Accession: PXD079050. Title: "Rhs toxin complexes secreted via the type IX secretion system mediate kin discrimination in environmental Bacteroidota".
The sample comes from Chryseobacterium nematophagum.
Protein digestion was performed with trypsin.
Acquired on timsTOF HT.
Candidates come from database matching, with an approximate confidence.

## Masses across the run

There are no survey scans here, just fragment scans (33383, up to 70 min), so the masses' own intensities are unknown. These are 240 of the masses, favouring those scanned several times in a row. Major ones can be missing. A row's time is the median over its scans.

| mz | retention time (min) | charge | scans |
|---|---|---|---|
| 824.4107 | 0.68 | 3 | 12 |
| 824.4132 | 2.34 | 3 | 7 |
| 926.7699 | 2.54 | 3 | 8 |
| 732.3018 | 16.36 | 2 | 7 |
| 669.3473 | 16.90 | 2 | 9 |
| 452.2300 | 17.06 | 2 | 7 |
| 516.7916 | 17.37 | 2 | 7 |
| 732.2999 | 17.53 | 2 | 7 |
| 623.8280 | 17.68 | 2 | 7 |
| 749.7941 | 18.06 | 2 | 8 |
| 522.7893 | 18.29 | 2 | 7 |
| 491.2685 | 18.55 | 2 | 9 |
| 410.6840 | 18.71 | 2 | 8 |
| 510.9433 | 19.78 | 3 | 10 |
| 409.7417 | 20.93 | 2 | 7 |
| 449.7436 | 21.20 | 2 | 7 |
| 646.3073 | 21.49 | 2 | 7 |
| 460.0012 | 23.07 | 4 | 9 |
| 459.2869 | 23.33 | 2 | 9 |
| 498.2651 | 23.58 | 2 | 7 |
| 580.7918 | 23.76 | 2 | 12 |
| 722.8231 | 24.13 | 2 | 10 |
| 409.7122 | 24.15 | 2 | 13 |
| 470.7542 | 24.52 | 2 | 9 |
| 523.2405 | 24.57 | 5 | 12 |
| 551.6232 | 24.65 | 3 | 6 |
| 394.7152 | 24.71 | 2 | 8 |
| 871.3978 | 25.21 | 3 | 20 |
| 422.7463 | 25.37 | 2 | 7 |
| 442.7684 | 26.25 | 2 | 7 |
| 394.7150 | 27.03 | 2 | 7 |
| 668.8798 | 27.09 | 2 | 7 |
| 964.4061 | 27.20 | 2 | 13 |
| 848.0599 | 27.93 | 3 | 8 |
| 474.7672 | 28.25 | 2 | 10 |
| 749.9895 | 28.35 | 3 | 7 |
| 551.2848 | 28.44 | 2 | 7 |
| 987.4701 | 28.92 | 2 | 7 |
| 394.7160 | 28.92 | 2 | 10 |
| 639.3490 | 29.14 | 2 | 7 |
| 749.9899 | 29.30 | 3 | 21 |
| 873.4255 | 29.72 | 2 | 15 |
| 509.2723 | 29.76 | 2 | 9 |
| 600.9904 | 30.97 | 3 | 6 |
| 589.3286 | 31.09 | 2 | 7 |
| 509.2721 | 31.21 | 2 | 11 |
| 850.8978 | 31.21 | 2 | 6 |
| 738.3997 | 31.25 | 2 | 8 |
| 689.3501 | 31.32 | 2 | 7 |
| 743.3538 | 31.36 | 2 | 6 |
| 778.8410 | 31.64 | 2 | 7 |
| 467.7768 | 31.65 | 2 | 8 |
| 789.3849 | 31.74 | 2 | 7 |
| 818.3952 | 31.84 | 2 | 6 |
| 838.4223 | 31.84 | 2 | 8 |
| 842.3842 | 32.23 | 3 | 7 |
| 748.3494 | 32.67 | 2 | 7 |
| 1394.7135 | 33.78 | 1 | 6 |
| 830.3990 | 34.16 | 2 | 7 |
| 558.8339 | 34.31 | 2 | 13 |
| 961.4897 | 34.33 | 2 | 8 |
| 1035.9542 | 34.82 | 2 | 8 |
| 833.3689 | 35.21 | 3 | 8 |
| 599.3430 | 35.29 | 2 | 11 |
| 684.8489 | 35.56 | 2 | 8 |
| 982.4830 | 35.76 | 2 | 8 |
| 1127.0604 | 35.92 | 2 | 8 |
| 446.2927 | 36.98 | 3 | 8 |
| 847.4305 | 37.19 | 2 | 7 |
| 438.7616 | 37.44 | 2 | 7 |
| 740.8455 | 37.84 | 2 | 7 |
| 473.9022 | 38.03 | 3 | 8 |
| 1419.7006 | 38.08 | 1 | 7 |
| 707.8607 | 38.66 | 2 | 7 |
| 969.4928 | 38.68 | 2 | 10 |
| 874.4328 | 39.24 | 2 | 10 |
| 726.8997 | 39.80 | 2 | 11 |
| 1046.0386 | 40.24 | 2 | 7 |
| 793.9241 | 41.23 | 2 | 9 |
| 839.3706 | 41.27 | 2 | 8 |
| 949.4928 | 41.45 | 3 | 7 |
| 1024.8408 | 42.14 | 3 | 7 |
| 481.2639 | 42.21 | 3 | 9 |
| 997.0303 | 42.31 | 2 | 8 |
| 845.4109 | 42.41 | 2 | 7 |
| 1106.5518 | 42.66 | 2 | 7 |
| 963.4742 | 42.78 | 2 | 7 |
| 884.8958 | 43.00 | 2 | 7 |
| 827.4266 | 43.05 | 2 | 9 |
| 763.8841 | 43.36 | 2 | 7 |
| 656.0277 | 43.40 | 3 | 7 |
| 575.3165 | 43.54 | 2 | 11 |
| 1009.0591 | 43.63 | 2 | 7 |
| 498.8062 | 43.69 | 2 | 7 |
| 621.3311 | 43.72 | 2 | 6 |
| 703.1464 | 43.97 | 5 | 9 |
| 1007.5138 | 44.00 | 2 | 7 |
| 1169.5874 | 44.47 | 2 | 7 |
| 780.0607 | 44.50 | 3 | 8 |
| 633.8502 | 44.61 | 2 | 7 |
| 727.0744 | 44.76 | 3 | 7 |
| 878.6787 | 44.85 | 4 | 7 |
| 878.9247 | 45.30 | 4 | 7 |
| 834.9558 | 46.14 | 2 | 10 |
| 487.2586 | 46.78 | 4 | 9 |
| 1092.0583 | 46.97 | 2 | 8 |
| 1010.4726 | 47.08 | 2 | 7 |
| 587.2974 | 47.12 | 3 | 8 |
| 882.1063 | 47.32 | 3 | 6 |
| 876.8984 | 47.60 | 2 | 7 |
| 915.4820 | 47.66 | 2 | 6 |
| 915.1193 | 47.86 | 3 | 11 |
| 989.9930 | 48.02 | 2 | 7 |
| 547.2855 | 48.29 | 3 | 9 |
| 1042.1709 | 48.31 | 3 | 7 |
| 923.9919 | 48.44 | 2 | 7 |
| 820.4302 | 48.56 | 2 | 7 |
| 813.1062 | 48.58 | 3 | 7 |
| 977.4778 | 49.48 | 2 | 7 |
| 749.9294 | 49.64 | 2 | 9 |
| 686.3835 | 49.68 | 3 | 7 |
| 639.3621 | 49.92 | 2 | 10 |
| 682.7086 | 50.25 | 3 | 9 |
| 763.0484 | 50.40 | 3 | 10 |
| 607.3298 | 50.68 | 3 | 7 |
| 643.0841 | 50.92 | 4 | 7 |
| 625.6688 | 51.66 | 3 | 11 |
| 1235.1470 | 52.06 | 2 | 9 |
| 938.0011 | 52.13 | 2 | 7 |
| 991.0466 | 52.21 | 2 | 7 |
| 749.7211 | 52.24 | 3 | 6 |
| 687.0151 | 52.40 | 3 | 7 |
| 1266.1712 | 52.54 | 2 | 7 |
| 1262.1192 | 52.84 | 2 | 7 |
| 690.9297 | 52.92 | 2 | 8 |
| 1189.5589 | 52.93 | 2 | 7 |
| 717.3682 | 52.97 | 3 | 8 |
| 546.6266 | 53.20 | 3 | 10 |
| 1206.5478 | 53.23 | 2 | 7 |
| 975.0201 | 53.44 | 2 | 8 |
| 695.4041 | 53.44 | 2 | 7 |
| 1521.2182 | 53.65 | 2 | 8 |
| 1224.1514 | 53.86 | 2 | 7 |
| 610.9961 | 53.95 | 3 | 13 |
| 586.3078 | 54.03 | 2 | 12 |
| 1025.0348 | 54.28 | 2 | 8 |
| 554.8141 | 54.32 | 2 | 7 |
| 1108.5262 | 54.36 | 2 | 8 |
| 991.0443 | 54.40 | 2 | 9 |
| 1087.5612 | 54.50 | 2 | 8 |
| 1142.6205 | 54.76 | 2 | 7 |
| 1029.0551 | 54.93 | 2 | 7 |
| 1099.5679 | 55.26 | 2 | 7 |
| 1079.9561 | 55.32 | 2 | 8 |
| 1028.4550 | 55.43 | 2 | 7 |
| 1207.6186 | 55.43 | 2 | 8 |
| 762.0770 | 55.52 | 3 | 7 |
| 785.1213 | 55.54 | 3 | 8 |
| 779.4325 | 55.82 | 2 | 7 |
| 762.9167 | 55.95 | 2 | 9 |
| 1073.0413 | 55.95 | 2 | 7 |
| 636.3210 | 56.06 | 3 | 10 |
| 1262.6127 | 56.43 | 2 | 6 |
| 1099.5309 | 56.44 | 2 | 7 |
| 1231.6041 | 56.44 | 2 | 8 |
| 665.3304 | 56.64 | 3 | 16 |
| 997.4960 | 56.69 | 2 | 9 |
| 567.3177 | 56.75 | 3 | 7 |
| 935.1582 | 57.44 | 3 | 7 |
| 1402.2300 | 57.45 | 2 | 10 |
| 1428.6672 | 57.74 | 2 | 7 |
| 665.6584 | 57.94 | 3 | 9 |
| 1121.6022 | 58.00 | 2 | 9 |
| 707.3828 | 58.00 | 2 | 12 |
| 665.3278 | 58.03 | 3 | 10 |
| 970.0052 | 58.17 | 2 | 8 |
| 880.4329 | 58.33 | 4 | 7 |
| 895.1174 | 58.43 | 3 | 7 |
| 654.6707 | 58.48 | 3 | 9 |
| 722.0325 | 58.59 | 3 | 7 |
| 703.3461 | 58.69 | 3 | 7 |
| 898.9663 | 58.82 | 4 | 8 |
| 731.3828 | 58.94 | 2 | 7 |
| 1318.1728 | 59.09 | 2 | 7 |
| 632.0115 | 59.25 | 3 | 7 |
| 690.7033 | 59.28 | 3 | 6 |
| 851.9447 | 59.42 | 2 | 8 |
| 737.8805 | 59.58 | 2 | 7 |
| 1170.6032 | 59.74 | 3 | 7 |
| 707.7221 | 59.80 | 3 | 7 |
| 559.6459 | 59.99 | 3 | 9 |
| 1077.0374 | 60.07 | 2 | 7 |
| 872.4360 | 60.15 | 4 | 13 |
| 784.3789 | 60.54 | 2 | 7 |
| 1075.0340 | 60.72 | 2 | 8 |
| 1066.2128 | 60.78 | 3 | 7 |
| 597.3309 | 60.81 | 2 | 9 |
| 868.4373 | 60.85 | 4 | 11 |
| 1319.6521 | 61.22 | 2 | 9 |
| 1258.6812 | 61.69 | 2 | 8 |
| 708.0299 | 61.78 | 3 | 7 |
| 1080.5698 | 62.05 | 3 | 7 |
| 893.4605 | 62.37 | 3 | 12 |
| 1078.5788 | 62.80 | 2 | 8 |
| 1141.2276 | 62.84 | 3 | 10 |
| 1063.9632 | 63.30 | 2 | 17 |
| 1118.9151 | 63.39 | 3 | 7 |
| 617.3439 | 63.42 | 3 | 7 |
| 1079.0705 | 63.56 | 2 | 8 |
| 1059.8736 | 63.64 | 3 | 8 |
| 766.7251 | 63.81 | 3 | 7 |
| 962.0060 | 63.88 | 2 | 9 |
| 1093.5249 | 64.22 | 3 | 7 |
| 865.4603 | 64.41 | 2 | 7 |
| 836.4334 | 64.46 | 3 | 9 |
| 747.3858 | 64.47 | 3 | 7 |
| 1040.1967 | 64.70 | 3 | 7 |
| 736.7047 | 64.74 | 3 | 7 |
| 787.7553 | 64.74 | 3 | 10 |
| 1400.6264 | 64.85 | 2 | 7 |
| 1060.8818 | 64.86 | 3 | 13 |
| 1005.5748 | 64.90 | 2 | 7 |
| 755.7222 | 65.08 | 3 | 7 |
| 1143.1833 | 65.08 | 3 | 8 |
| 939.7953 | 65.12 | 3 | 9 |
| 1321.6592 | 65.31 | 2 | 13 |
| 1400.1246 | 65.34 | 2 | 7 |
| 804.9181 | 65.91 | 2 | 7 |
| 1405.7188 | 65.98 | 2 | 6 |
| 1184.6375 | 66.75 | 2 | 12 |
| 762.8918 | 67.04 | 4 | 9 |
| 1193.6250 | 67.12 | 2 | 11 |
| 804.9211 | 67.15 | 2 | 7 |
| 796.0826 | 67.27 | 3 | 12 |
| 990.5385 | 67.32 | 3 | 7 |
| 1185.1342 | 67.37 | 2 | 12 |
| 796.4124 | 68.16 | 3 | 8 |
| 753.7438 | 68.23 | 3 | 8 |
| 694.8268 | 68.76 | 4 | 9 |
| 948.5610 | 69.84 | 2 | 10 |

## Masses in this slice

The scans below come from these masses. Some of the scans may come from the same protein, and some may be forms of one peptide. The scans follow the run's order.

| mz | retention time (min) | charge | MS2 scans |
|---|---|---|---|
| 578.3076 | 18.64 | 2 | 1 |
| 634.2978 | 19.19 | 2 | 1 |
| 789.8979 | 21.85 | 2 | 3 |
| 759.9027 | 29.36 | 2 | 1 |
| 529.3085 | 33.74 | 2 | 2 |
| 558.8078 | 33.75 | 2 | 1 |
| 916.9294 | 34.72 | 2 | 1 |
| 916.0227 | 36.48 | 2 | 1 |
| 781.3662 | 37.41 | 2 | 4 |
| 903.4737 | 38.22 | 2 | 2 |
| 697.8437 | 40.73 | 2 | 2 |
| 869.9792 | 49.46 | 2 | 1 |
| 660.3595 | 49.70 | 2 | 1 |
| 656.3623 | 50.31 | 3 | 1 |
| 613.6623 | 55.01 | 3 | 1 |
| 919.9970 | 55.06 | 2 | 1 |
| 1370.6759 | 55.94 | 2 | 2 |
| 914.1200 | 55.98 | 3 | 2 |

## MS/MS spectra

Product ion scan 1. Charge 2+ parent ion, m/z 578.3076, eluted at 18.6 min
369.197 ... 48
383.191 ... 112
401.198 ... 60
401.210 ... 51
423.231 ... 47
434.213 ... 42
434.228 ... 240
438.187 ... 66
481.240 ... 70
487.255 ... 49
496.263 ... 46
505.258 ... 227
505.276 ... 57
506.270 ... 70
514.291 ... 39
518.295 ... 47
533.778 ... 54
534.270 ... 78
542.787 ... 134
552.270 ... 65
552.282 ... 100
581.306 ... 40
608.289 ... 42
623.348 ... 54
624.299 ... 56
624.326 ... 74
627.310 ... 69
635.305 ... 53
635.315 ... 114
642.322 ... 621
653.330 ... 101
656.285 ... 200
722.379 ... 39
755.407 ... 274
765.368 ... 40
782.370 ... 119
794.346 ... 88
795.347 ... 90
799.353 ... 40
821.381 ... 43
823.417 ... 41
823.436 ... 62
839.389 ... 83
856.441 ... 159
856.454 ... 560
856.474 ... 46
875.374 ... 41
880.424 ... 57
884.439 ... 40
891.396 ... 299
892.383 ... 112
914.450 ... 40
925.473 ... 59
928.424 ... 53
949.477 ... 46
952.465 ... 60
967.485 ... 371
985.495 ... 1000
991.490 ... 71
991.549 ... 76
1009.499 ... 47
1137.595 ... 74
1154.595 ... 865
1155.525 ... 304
Ranking:
1. AVETIHATEGK [99%]
Source protein: KpsF/GutQ family sugar-phosphate isomerase (D1632_12165, A0A3M7L8M8)
Peak labels:
369.197,y7-H2O++
383.191,b4-H2O
401.198,b4
434.228,y4
481.240,internal ETIH
487.255,y5-H2O
505.258,y5
514.291,b5
533.778,y10-H2O++
534.270,y10-NH3++
542.787,y10++
624.299,y6-H2O
642.322,y6
722.379,b7
755.407,y7
823.436,b8
856.454,y8
952.465,b9
967.485,y9-H2O
985.495,y9
991.490,b10-H2O
1009.499,b10

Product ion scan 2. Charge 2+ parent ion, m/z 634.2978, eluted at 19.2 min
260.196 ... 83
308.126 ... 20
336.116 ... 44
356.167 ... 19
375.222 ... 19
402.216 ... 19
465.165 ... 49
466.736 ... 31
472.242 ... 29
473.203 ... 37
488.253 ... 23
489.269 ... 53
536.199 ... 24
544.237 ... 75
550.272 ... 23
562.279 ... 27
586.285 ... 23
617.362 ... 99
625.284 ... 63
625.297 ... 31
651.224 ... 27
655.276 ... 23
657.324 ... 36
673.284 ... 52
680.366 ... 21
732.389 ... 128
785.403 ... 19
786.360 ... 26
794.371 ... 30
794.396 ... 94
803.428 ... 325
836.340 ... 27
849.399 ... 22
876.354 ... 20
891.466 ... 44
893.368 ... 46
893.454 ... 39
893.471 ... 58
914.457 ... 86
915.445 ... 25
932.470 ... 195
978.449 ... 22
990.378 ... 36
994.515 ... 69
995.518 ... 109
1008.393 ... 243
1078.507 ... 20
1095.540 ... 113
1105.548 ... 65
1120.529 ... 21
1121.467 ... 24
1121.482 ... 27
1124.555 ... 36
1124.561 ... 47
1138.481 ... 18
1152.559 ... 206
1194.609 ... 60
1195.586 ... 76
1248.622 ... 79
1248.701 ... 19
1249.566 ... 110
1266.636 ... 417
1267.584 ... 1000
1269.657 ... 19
Ranking:
1. DGYEADKNDIK [99%]
Source protein: S9 family peptidase (D1632_08400, A0A3M7LCC1)
Peak labels:
260.196,y2
308.126,a3
336.116,b3
375.222,y3
402.216,y7++
465.165,b4
466.736,y8++
472.242,y4-NH3
473.203,internal DKND
489.269,y4
536.199,b5
617.362,y5
625.284,precursor-H2O++
651.224,b6
732.389,y6
785.403,y7-H2O
803.428,y7
876.354,b8-NH3
893.368,b8
914.457,y8-H2O
915.445,y8-NH3
932.470,y8
990.378,b9-H2O
1008.393,b9
1078.507,y9-NH3
1095.540,y9
1121.467,b10
1152.559,y10
1267.584,precursor

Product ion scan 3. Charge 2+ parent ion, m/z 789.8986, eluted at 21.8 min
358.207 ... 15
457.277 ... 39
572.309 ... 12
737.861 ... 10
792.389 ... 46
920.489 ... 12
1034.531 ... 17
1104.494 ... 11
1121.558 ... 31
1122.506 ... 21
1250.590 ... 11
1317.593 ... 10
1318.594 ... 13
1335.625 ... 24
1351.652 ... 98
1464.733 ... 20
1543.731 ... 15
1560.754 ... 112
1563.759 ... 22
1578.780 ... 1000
Ranking:
1. NLTESNKGYDVNPK [99%]
Source protein: S9 family peptidase (D1632_08400, A0A3M7LCC1)
Peak labels:
358.207,y3
457.277,y4
572.309,y5
792.389,y7
920.489,y8
1034.531,y9
1104.494,b10-H2O
1121.558,y10
1122.506,b10
1250.590,y11
1317.593,b12-H2O
1318.594,b12-NH3
1335.625,b12
1351.652,y12
1464.733,y13
1578.780,precursor

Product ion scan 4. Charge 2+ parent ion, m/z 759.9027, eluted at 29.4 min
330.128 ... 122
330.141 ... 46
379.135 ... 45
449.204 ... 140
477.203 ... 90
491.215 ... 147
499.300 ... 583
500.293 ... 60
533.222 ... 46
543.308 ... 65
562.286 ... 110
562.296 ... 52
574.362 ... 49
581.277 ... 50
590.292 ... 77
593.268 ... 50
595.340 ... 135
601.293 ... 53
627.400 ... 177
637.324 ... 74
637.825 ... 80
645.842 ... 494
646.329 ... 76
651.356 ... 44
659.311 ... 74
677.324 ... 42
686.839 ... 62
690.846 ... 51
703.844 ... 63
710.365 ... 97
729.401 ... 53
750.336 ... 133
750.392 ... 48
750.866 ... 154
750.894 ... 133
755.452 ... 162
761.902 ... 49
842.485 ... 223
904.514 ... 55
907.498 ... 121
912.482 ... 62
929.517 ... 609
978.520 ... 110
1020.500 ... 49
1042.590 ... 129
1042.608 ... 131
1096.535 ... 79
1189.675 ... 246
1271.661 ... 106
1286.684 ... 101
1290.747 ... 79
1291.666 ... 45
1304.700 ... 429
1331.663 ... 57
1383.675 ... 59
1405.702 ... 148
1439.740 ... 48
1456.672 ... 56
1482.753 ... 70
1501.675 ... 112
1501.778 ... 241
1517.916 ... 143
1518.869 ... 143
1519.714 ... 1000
Ranking:
1. VDDFLSSQKPQVR [99%]
Source protein: KpsF/GutQ family sugar-phosphate isomerase (D1632_12165, A0A3M7L8M8)
Peak labels:
330.128,b3
449.204,a4
477.203,b4
491.215,internal DDFL
499.300,y4
562.286,a5
590.292,b5
595.340,y10++
627.400,y5
659.311,b6-H2O
677.324,b6
710.365,y12++
750.894,precursor-H2O++
755.452,y6
842.485,y7
912.482,y8-NH3
929.517,y8
1020.500,b9
1042.608,y9
1189.675,y10
1286.684,y11-H2O
1304.700,y11

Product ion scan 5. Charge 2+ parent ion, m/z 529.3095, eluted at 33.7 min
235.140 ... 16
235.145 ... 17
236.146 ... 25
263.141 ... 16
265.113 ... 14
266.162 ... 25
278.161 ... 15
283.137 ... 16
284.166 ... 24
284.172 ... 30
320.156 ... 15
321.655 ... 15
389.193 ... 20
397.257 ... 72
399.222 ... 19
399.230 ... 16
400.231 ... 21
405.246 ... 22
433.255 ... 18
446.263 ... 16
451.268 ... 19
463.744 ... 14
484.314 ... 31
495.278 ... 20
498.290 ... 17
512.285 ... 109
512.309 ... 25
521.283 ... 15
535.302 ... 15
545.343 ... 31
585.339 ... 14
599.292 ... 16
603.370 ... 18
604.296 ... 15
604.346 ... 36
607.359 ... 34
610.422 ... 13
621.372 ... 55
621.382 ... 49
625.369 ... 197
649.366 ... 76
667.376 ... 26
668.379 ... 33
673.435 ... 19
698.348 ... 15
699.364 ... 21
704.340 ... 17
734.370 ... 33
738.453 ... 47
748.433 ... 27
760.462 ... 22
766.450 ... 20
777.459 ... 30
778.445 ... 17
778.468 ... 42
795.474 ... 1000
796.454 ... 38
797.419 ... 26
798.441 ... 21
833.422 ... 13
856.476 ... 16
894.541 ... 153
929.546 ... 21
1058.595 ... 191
Ranking:
1. YVGIIDLHK [99%]
Source protein: KpsF/GutQ family sugar-phosphate isomerase (D1632_12165, A0A3M7L8M8)
Peak labels:
235.145,a2
263.141,b2
266.162,y2-H2O
284.172,y2
320.156,b3
397.257,y3
399.222,internal GIID
512.285,y4
607.359,y5-H2O
625.369,y5
738.453,y6
777.459,y7-H2O
778.445,y7-NH3
795.474,y7
894.541,y8

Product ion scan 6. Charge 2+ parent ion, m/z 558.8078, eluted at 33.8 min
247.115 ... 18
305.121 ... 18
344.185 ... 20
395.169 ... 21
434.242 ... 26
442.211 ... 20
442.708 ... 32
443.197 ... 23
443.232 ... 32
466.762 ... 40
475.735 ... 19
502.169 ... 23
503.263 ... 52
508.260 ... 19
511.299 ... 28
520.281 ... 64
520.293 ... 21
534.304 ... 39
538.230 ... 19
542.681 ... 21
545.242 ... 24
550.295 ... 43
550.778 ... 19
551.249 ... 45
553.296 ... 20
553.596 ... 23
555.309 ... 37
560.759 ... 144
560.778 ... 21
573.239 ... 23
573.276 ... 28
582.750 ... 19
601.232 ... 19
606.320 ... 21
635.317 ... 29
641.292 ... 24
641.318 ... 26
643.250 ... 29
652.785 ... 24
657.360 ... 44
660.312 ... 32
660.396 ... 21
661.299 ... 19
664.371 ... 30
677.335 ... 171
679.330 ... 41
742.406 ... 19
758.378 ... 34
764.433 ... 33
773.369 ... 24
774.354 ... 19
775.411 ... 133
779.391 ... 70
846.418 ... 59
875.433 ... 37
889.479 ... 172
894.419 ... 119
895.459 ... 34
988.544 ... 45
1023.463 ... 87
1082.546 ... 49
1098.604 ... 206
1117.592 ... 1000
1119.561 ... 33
Ranking:
1. QVLVENVMGK [90%]
Source protein: S9 family peptidase (D1632_08400, A0A3M7LCC1)
Peak labels:
434.242,y4
550.295,precursor-NH3++
660.312,y6-NH3
677.335,y6
758.378,y7-H2O
764.433,b7-H2O
889.479,y8
895.459,b8-H2O
988.544,y9

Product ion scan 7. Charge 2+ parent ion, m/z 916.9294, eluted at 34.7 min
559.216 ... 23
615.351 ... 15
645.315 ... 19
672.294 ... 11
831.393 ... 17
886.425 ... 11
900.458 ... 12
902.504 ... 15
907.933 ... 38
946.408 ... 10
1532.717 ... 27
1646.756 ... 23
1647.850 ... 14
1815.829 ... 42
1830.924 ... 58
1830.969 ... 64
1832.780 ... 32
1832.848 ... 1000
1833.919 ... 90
Ranking:
1. WNEEISKDWGGQPMR [90%]
Source protein: S9 family peptidase (D1632_08400, A0A3M7LCC1)
Peak labels:
559.216,b4
645.315,y6
672.294,b5
831.393,y7
946.408,y8
1532.717,y13
1646.756,y14
1832.848,precursor

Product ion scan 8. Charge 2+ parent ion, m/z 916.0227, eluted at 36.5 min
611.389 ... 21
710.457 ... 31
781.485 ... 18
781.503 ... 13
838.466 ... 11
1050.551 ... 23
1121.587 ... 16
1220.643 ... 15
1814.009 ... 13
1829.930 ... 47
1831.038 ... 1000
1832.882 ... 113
Ranking:
1. KVGVQVVAPDQSSLIYK [90%]
Source protein: S9 family peptidase (D1632_08400, A0A3M7LCC1)
Peak labels:
611.389,b6
710.457,b7
781.485,b8
838.466,y7
1050.551,y9
1121.587,y10
1220.643,y11
1831.038,precursor

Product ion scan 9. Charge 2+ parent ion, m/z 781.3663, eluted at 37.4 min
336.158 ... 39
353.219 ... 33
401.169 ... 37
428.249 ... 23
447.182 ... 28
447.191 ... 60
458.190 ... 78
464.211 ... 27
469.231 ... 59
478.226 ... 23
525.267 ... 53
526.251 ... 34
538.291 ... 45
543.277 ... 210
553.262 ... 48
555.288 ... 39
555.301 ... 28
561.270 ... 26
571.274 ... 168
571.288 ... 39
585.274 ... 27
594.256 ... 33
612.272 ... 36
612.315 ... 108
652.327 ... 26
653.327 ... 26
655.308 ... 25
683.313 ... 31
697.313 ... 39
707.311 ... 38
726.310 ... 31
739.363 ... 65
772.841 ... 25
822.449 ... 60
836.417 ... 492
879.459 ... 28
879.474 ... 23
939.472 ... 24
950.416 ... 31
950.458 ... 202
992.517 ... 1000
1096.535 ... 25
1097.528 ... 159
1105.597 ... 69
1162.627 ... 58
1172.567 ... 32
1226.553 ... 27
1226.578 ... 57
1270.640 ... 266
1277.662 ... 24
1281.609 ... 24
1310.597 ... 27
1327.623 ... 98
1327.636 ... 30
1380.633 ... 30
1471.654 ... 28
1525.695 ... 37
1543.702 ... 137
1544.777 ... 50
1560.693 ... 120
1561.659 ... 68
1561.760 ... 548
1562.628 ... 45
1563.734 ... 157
Ranking:
1. AYTEFNPSNYVEK [99%]
Source protein: S9 family peptidase (D1632_08400, A0A3M7LCC1)
Peak labels:
336.158,b3
447.191,b4-H2O
538.291,y4
561.270,internal PSNYV
594.256,b5-H2O
612.272,b5
652.327,y5
655.308,y11-H2O++
726.310,b6
739.363,y6
772.841,precursor-NH3++
836.417,y7
950.458,y8
1097.528,y9
1226.578,y10
1310.597,y11-NH3
1327.623,y11

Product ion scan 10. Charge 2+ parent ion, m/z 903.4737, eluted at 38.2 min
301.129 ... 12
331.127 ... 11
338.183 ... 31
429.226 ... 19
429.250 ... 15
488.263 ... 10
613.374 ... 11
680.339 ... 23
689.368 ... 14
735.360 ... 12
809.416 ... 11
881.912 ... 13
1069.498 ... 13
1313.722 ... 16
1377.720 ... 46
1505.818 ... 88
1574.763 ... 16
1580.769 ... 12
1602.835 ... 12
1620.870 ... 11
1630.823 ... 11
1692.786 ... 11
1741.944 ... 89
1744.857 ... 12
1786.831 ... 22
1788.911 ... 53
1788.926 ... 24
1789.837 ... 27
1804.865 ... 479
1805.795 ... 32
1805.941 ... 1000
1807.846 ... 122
Ranking:
1. WNKPIM[Oxidation]IVQGGIDYR [90%]
Source protein: S9 family peptidase (D1632_08400, A0A3M7LCC1)
Peak labels:
301.129,b2
338.183,y2
429.226,b3
680.339,y6
689.368,y12++
1313.722,y12-CH4SO
1377.720,y12
1505.818,y13
1602.835,y14-NH3
1805.941,precursor

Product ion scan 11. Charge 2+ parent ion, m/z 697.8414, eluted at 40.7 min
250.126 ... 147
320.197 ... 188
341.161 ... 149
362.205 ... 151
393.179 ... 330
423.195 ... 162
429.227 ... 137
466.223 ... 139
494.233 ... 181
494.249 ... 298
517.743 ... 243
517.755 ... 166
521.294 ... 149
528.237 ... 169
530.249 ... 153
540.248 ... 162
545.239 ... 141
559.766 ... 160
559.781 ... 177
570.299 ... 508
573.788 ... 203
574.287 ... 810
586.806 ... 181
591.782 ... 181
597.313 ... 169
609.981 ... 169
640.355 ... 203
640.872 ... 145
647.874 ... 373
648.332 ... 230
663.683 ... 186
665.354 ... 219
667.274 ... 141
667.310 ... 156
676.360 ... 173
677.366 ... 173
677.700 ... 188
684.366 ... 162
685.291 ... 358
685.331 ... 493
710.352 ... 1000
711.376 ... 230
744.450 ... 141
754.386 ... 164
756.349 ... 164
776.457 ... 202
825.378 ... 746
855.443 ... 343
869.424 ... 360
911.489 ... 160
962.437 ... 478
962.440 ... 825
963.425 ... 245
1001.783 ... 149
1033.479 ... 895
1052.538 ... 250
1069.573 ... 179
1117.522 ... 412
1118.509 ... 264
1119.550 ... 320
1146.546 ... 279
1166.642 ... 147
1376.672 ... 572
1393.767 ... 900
Ranking:
1. TFIAHDGLFDMK [99%]
Source protein: S9 family peptidase (D1632_08400, A0A3M7LCC1)
Peak labels:
362.205,b3
393.179,y3
423.195,internal HDGL
540.248,y4
570.299,b5
573.788,y10++
667.310,b6-H2O
685.331,b6
710.352,y6
825.378,y7
855.443,b8
962.440,y8
1033.479,y9
1117.522,b10
1146.546,y10

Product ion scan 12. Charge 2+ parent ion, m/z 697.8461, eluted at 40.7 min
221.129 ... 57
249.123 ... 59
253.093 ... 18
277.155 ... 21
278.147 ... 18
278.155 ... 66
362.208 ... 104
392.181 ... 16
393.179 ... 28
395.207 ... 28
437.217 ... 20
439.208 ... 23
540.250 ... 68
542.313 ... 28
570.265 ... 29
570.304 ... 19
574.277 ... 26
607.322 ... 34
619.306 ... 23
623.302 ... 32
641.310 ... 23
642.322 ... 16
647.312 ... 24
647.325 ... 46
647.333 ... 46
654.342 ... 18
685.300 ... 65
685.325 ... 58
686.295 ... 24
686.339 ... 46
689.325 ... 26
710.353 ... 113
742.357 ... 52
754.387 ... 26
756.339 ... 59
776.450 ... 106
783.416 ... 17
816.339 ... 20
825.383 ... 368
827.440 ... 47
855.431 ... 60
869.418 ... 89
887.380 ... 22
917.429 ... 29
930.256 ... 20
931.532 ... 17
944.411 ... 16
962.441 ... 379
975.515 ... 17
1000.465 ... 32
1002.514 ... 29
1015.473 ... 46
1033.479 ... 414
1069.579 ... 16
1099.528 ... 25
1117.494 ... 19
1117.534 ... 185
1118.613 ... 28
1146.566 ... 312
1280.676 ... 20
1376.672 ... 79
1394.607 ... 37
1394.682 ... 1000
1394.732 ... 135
The same precursor as scan 11 and at about the same time. Recurring here: that scan's b10, y3, y4, y6, y7, y8, y9 and y10.
Ranking:
1. TFIAHDGLFDMK [99%]
Source protein: S9 family peptidase (D1632_08400, A0A3M7LCC1)
Peak labels:
221.129,a2
249.123,b2
253.093,internal HD
278.155,y2
362.208,b3
393.179,y3
437.217,internal IAHD
540.250,y4
542.313,a5
570.304,b5
647.312,y11++
685.325,b6
689.325,precursor-NH3++
710.353,y6
742.357,b7
825.383,y7
827.440,a8
855.431,b8
962.441,y8
1002.514,b9
1015.473,y9-H2O
1033.479,y9
1099.528,b10-H2O
1117.534,b10
1146.566,y10
1394.682,precursor
Apparently also in the isolation window: LYDNITTSINIK (2+), giving b2 277.155, b3 392.181, b5 619.306, y7 776.450, y10 1118.613

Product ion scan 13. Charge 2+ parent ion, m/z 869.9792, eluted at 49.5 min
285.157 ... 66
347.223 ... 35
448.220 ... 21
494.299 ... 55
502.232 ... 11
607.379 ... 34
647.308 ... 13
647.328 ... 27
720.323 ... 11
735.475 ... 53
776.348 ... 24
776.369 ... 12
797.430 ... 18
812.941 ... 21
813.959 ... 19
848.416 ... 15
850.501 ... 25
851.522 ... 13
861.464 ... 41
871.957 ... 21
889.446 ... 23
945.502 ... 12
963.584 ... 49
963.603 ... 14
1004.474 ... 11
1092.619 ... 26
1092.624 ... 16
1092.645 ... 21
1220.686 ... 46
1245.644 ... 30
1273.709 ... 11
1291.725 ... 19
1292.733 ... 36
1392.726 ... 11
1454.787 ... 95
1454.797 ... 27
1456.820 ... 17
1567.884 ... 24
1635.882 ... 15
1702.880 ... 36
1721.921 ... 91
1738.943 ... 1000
Ranking:
1. NGIYAQELDKIFLSK [99%]
Source protein: S9 family peptidase (D1632_08400, A0A3M7LCC1)
Peak labels:
285.157,b3
347.223,y3
448.220,b4
494.299,y4
502.232,b5-NH3
607.379,y5
647.308,b6
735.475,y6
776.348,b7
812.941,y14++
850.501,y7
861.464,precursor-NH3++
889.446,b8
963.584,y8
1004.474,b9
1092.624,y9
1220.686,y10
1245.644,b11
1273.709,y11-H2O
1291.725,y11
1392.726,b12
1454.787,y12
1567.884,y13
1738.943,precursor

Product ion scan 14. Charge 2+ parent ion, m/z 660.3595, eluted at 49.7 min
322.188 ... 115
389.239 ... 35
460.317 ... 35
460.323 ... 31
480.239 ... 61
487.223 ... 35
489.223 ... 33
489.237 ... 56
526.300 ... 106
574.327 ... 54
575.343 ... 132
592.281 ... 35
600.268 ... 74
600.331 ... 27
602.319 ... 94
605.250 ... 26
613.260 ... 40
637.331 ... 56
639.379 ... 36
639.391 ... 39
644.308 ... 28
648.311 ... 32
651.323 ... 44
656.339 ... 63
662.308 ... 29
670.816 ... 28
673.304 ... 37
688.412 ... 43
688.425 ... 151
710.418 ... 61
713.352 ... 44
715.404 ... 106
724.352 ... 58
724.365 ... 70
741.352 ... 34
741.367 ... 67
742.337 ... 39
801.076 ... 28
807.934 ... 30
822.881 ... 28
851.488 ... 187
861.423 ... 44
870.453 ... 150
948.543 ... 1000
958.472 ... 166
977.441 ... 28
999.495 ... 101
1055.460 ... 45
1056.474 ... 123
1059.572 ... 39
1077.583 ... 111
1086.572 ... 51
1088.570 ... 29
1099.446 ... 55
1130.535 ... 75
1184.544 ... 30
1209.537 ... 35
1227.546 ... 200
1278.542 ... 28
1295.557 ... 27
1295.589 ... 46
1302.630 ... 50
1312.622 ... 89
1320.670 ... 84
Ranking:
1. ELEPYLDLISK [99%]
Source protein: DUF255 domain-containing protein (D1632_15805, A0A3M7LAG2)
Peak labels:
460.317,y4
489.237,internal PYLD
575.343,y5
602.319,internal PYLDL
688.425,y6
715.404,internal PYLDLI
851.488,y7
948.543,y8
1059.572,y9-H2O
1077.583,y9
1086.572,b9

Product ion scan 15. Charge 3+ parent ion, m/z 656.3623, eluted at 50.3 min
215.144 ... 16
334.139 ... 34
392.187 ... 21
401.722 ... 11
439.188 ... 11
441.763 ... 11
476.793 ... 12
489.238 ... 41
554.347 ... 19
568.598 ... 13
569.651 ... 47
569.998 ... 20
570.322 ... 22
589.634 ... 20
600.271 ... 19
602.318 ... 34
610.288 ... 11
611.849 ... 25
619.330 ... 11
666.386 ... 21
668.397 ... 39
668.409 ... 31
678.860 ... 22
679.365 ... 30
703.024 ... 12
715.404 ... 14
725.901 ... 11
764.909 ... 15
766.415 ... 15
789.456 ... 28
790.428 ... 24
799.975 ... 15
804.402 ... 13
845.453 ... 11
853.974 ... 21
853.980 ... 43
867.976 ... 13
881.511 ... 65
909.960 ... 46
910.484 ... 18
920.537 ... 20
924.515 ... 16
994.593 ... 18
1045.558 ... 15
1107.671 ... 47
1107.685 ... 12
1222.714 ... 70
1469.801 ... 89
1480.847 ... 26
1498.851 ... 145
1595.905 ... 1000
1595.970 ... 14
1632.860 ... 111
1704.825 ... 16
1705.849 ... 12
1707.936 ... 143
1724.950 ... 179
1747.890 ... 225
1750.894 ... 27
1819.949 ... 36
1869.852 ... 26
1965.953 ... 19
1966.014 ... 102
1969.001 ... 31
Against scan 14, this peptide measures about 647.36 Da heavier. Moved by the same mass: that scan's y4 to 1107.671 (y9 here), y5 to 1222.714 (y10 here), y7 to 1498.851 (y12 here), y8 to 1595.905 (y13 here), y9 to 1724.950 (y14 here).
Ranking:
1. ELEPYLDLISKDLYKK [99%]
Source protein: DUF255 domain-containing protein (D1632_15805, A0A3M7LAG2)
Peak labels:
489.238,internal PYLD
554.347,y9++
602.318,internal PYLDL
611.849,y10++
666.386,y5
668.397,y11++
715.404,internal PYLDLI
789.456,y13-H2O++
853.974,y14-H2O++
881.511,y7
994.593,y8
1107.671,y9
1222.714,y10
1480.847,y12-H2O
1498.851,y12
1595.905,y13
1707.936,y14-NH3
1724.950,y14

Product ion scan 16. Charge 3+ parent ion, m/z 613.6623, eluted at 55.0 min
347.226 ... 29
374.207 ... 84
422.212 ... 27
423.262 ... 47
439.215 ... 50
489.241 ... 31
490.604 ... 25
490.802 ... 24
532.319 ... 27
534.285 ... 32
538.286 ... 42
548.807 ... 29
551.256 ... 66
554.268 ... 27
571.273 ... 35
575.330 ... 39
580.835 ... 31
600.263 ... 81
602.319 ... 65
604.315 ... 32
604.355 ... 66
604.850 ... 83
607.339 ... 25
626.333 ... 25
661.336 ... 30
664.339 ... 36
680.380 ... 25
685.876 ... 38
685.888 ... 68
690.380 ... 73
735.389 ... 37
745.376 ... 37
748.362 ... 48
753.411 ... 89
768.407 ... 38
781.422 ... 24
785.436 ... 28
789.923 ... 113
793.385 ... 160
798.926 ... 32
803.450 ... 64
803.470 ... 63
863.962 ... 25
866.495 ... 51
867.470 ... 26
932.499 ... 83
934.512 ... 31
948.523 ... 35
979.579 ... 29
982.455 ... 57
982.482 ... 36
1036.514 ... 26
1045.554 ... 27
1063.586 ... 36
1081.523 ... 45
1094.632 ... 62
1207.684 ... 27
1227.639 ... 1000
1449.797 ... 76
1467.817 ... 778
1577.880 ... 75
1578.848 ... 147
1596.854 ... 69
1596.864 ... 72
Against scan 15, this peptide measures about 128.10 Da lighter. Moved by the same mass, divided by the ion's charge: that scan's y5 to 538.286 (y4 here), y7 to 753.411 (y6 here), y8 to 866.495 (y7 here), y9 to 979.579 (y8 here), y11++ to 604.355 (y10++ here).
Ranking:
1. ELEPYLDLISKDLYK [99%]
Source protein: DUF255 domain-containing protein (D1632_15805, A0A3M7LAG2)
Peak labels:
374.207,internal PYL
423.262,y3
538.286,y4
602.319,internal PYLDL
604.355,y10++
685.876,y11++
745.376,b6
753.411,y6
789.923,y13-H2O++
798.926,y13++
866.495,y7
979.579,y8
1207.684,y10
1449.797,y12-H2O
1467.817,y12
1578.848,y13-H2O
1596.854,y13

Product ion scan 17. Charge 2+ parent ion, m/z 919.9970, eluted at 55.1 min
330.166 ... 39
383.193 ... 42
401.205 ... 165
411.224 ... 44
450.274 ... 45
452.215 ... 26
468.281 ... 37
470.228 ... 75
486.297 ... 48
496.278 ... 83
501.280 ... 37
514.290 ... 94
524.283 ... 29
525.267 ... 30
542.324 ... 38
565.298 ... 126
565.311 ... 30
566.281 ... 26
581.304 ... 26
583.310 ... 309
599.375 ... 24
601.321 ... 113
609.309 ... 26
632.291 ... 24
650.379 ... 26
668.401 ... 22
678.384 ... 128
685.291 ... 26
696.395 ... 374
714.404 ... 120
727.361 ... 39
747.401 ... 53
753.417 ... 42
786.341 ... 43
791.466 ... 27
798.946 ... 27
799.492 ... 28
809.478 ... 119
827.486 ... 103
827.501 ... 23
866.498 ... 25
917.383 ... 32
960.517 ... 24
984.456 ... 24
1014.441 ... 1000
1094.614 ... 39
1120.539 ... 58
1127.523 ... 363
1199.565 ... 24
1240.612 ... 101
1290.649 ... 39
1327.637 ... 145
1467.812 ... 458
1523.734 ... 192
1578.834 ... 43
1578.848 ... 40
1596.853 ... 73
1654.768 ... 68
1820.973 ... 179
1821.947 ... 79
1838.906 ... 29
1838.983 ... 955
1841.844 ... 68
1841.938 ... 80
The same neutral mass as scan 16, in a different charge state and at about the same time. Recurring here: scan 16's y6, y7, y12 and y13.
Ranking:
1. ELEPYLDLISKDLYK [90%]
Source protein: DUF255 domain-containing protein (D1632_15805, A0A3M7LAG2)
Peak labels:
632.291,b5
727.361,b6-H2O
753.417,y6
866.498,y7
1094.614,y9
1467.812,y12
1578.848,y13-H2O
1596.853,y13
1838.983,precursor
Apparently also in the isolation window: ATIDLSIIPMTC[Carbamidomethyl]GSSFK (2+), giving b4 401.205, b5 514.290, y5 525.267, b6 601.321, b7 714.404, y7 786.341, b8 827.486, y8 917.383, y9 1014.441, y10 1127.523, y11 1240.612, y12 1327.637

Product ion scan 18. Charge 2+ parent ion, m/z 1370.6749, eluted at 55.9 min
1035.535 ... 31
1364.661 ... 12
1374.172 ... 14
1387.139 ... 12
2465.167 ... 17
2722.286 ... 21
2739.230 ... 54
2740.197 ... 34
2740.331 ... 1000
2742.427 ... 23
Ranking:
1. NSLHEFTQYMNVAAVPSTVFLDEK [60%]
2. something unlisted [40%]
Source protein: DUF255 domain-containing protein (D1632_15805, A0A3M7LAG2), if the peptide is right
Peak labels:
1035.535,y9
2465.167,b22
2740.331,precursor

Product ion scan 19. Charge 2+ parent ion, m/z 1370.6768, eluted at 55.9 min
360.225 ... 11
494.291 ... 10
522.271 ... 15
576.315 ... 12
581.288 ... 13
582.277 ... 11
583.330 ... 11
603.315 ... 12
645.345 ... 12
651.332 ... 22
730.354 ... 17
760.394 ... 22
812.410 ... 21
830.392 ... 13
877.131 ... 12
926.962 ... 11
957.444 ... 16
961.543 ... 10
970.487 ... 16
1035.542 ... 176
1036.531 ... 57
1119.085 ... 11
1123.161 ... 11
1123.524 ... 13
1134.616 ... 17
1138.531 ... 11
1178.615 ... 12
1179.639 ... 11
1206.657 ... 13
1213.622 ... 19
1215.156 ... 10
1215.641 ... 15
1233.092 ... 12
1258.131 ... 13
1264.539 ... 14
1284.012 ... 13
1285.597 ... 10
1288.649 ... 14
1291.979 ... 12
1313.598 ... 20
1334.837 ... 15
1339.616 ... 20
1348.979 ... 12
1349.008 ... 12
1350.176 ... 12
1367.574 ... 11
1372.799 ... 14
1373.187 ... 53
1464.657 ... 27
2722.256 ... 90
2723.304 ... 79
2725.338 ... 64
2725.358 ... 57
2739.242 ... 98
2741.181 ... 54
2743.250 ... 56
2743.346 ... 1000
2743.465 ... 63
Ranking:
1. NSLHEFTQYMNVAAVPSTVFLDEK [90%]
Source protein: DUF255 domain-containing protein (D1632_15805, A0A3M7LAG2)
Peak labels:
651.332,y5
957.444,b8
1035.542,y9
1134.616,y10
1233.092,b22++
1464.657,b12

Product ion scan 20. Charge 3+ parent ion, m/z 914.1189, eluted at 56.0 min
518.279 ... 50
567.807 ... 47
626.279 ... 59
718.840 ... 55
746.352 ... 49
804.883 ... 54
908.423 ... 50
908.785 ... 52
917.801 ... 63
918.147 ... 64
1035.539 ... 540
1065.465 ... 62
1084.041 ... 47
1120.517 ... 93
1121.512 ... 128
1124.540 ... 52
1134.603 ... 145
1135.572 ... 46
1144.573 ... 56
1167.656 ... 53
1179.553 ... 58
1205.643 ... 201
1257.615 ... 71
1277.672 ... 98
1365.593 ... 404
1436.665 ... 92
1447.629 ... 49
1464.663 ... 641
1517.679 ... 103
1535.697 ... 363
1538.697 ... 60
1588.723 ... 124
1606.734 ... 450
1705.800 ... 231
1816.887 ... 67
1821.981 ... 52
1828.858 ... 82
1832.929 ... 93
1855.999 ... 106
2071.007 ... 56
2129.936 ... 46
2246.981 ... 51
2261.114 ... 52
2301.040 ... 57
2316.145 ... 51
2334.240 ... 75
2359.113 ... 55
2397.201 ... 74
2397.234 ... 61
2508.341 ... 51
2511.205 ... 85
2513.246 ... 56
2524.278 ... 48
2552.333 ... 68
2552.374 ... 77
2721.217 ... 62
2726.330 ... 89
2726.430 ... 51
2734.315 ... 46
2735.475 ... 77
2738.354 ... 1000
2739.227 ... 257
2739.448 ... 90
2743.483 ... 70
The same neutral mass as scan 19, at another charge and at about the same time. Shared peaks include that scan's b12, y9 and y10.
Ranking:
1. NSLHEFTQYMNVAAVPSTVFLDEK [90%]
Source protein: DUF255 domain-containing protein (D1632_15805, A0A3M7LAG2)
Peak labels:
567.807,y10++
626.279,b10++
1035.539,y9
1120.517,b9
1121.512,b9 13C
1134.603,y10
1205.643,y11
1365.593,b11
1436.665,a12
1447.629,b12-NH3
1464.663,b12
1517.679,b13-H2O
1535.697,b13
1588.723,b14-H2O
1606.734,b14
1705.800,b15

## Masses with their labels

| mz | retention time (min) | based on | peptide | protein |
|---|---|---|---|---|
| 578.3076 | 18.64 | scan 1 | AVETIHATEGK | KpsF/GutQ family sugar-phosphate isomerase (A0A3M7L8M8) |
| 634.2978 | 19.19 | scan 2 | DGYEADKNDIK | S9 family peptidase (A0A3M7LCC1) |
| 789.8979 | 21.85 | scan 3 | NLTESNKGYDVNPK | S9 family peptidase (A0A3M7LCC1) |
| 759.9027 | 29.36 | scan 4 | VDDFLSSQKPQVR | KpsF/GutQ family sugar-phosphate isomerase (A0A3M7L8M8) |
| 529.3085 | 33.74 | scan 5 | YVGIIDLHK | KpsF/GutQ family sugar-phosphate isomerase (A0A3M7L8M8) |
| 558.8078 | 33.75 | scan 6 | QVLVENVMGK | S9 family peptidase (A0A3M7LCC1) |
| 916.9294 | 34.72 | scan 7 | WNEEISKDWGGQPMR | S9 family peptidase (A0A3M7LCC1) |
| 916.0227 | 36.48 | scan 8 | KVGVQVVAPDQSSLIYK | S9 family peptidase (A0A3M7LCC1) |
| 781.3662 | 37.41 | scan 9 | AYTEFNPSNYVEK | S9 family peptidase (A0A3M7LCC1) |
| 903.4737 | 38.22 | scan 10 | WNKPIM[Oxidation]IVQGGIDYR | S9 family peptidase (A0A3M7LCC1) |
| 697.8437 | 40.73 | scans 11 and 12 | TFIAHDGLFDMK | S9 family peptidase (A0A3M7LCC1) |
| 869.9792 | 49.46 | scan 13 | NGIYAQELDKIFLSK | S9 family peptidase (A0A3M7LCC1) |
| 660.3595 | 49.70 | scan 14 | ELEPYLDLISK | DUF255 domain-containing protein (A0A3M7LAG2) |
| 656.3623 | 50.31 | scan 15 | ELEPYLDLISKDLYKK | DUF255 domain-containing protein (A0A3M7LAG2) |
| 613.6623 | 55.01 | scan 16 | ELEPYLDLISKDLYK | DUF255 domain-containing protein (A0A3M7LAG2) |
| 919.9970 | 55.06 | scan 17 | ELEPYLDLISKDLYK | DUF255 domain-containing protein (A0A3M7LAG2) |
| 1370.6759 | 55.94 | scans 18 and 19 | NSLHEFTQYMNVAAVPSTVFLDEK | DUF255 domain-containing protein (A0A3M7LAG2) |
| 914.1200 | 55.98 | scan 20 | NSLHEFTQYMNVAAVPSTVFLDEK | DUF255 domain-containing protein (A0A3M7LAG2) |

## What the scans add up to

- Scans 1, 4 and 5: 3 peptides of KpsF/GutQ family sugar-phosphate isomerase (D1632_12165, A0A3M7L8M8). These scans cover residues 35-45, 200-212 and 304-312 of its 319 residues.
- Scans 2, 3, 6, 7, 8, 9, 10, 11, 12 and 13: 9 peptides of S9 family peptidase (D1632_08400, A0A3M7LCC1). These scans cover residues 32-48, 89-103, 135-144, 252-265, 281-291, 487-501, 546-557 and 584-611 of its 664 residues.
- Scans 14, 15, 16, 17, 19 and 20: 4 peptides of DUF255 domain-containing protein (D1632_15805, A0A3M7LAG2). These scans cover residues 104-127 and 142-157 of its 177 residues. Scan 18 may belong here too.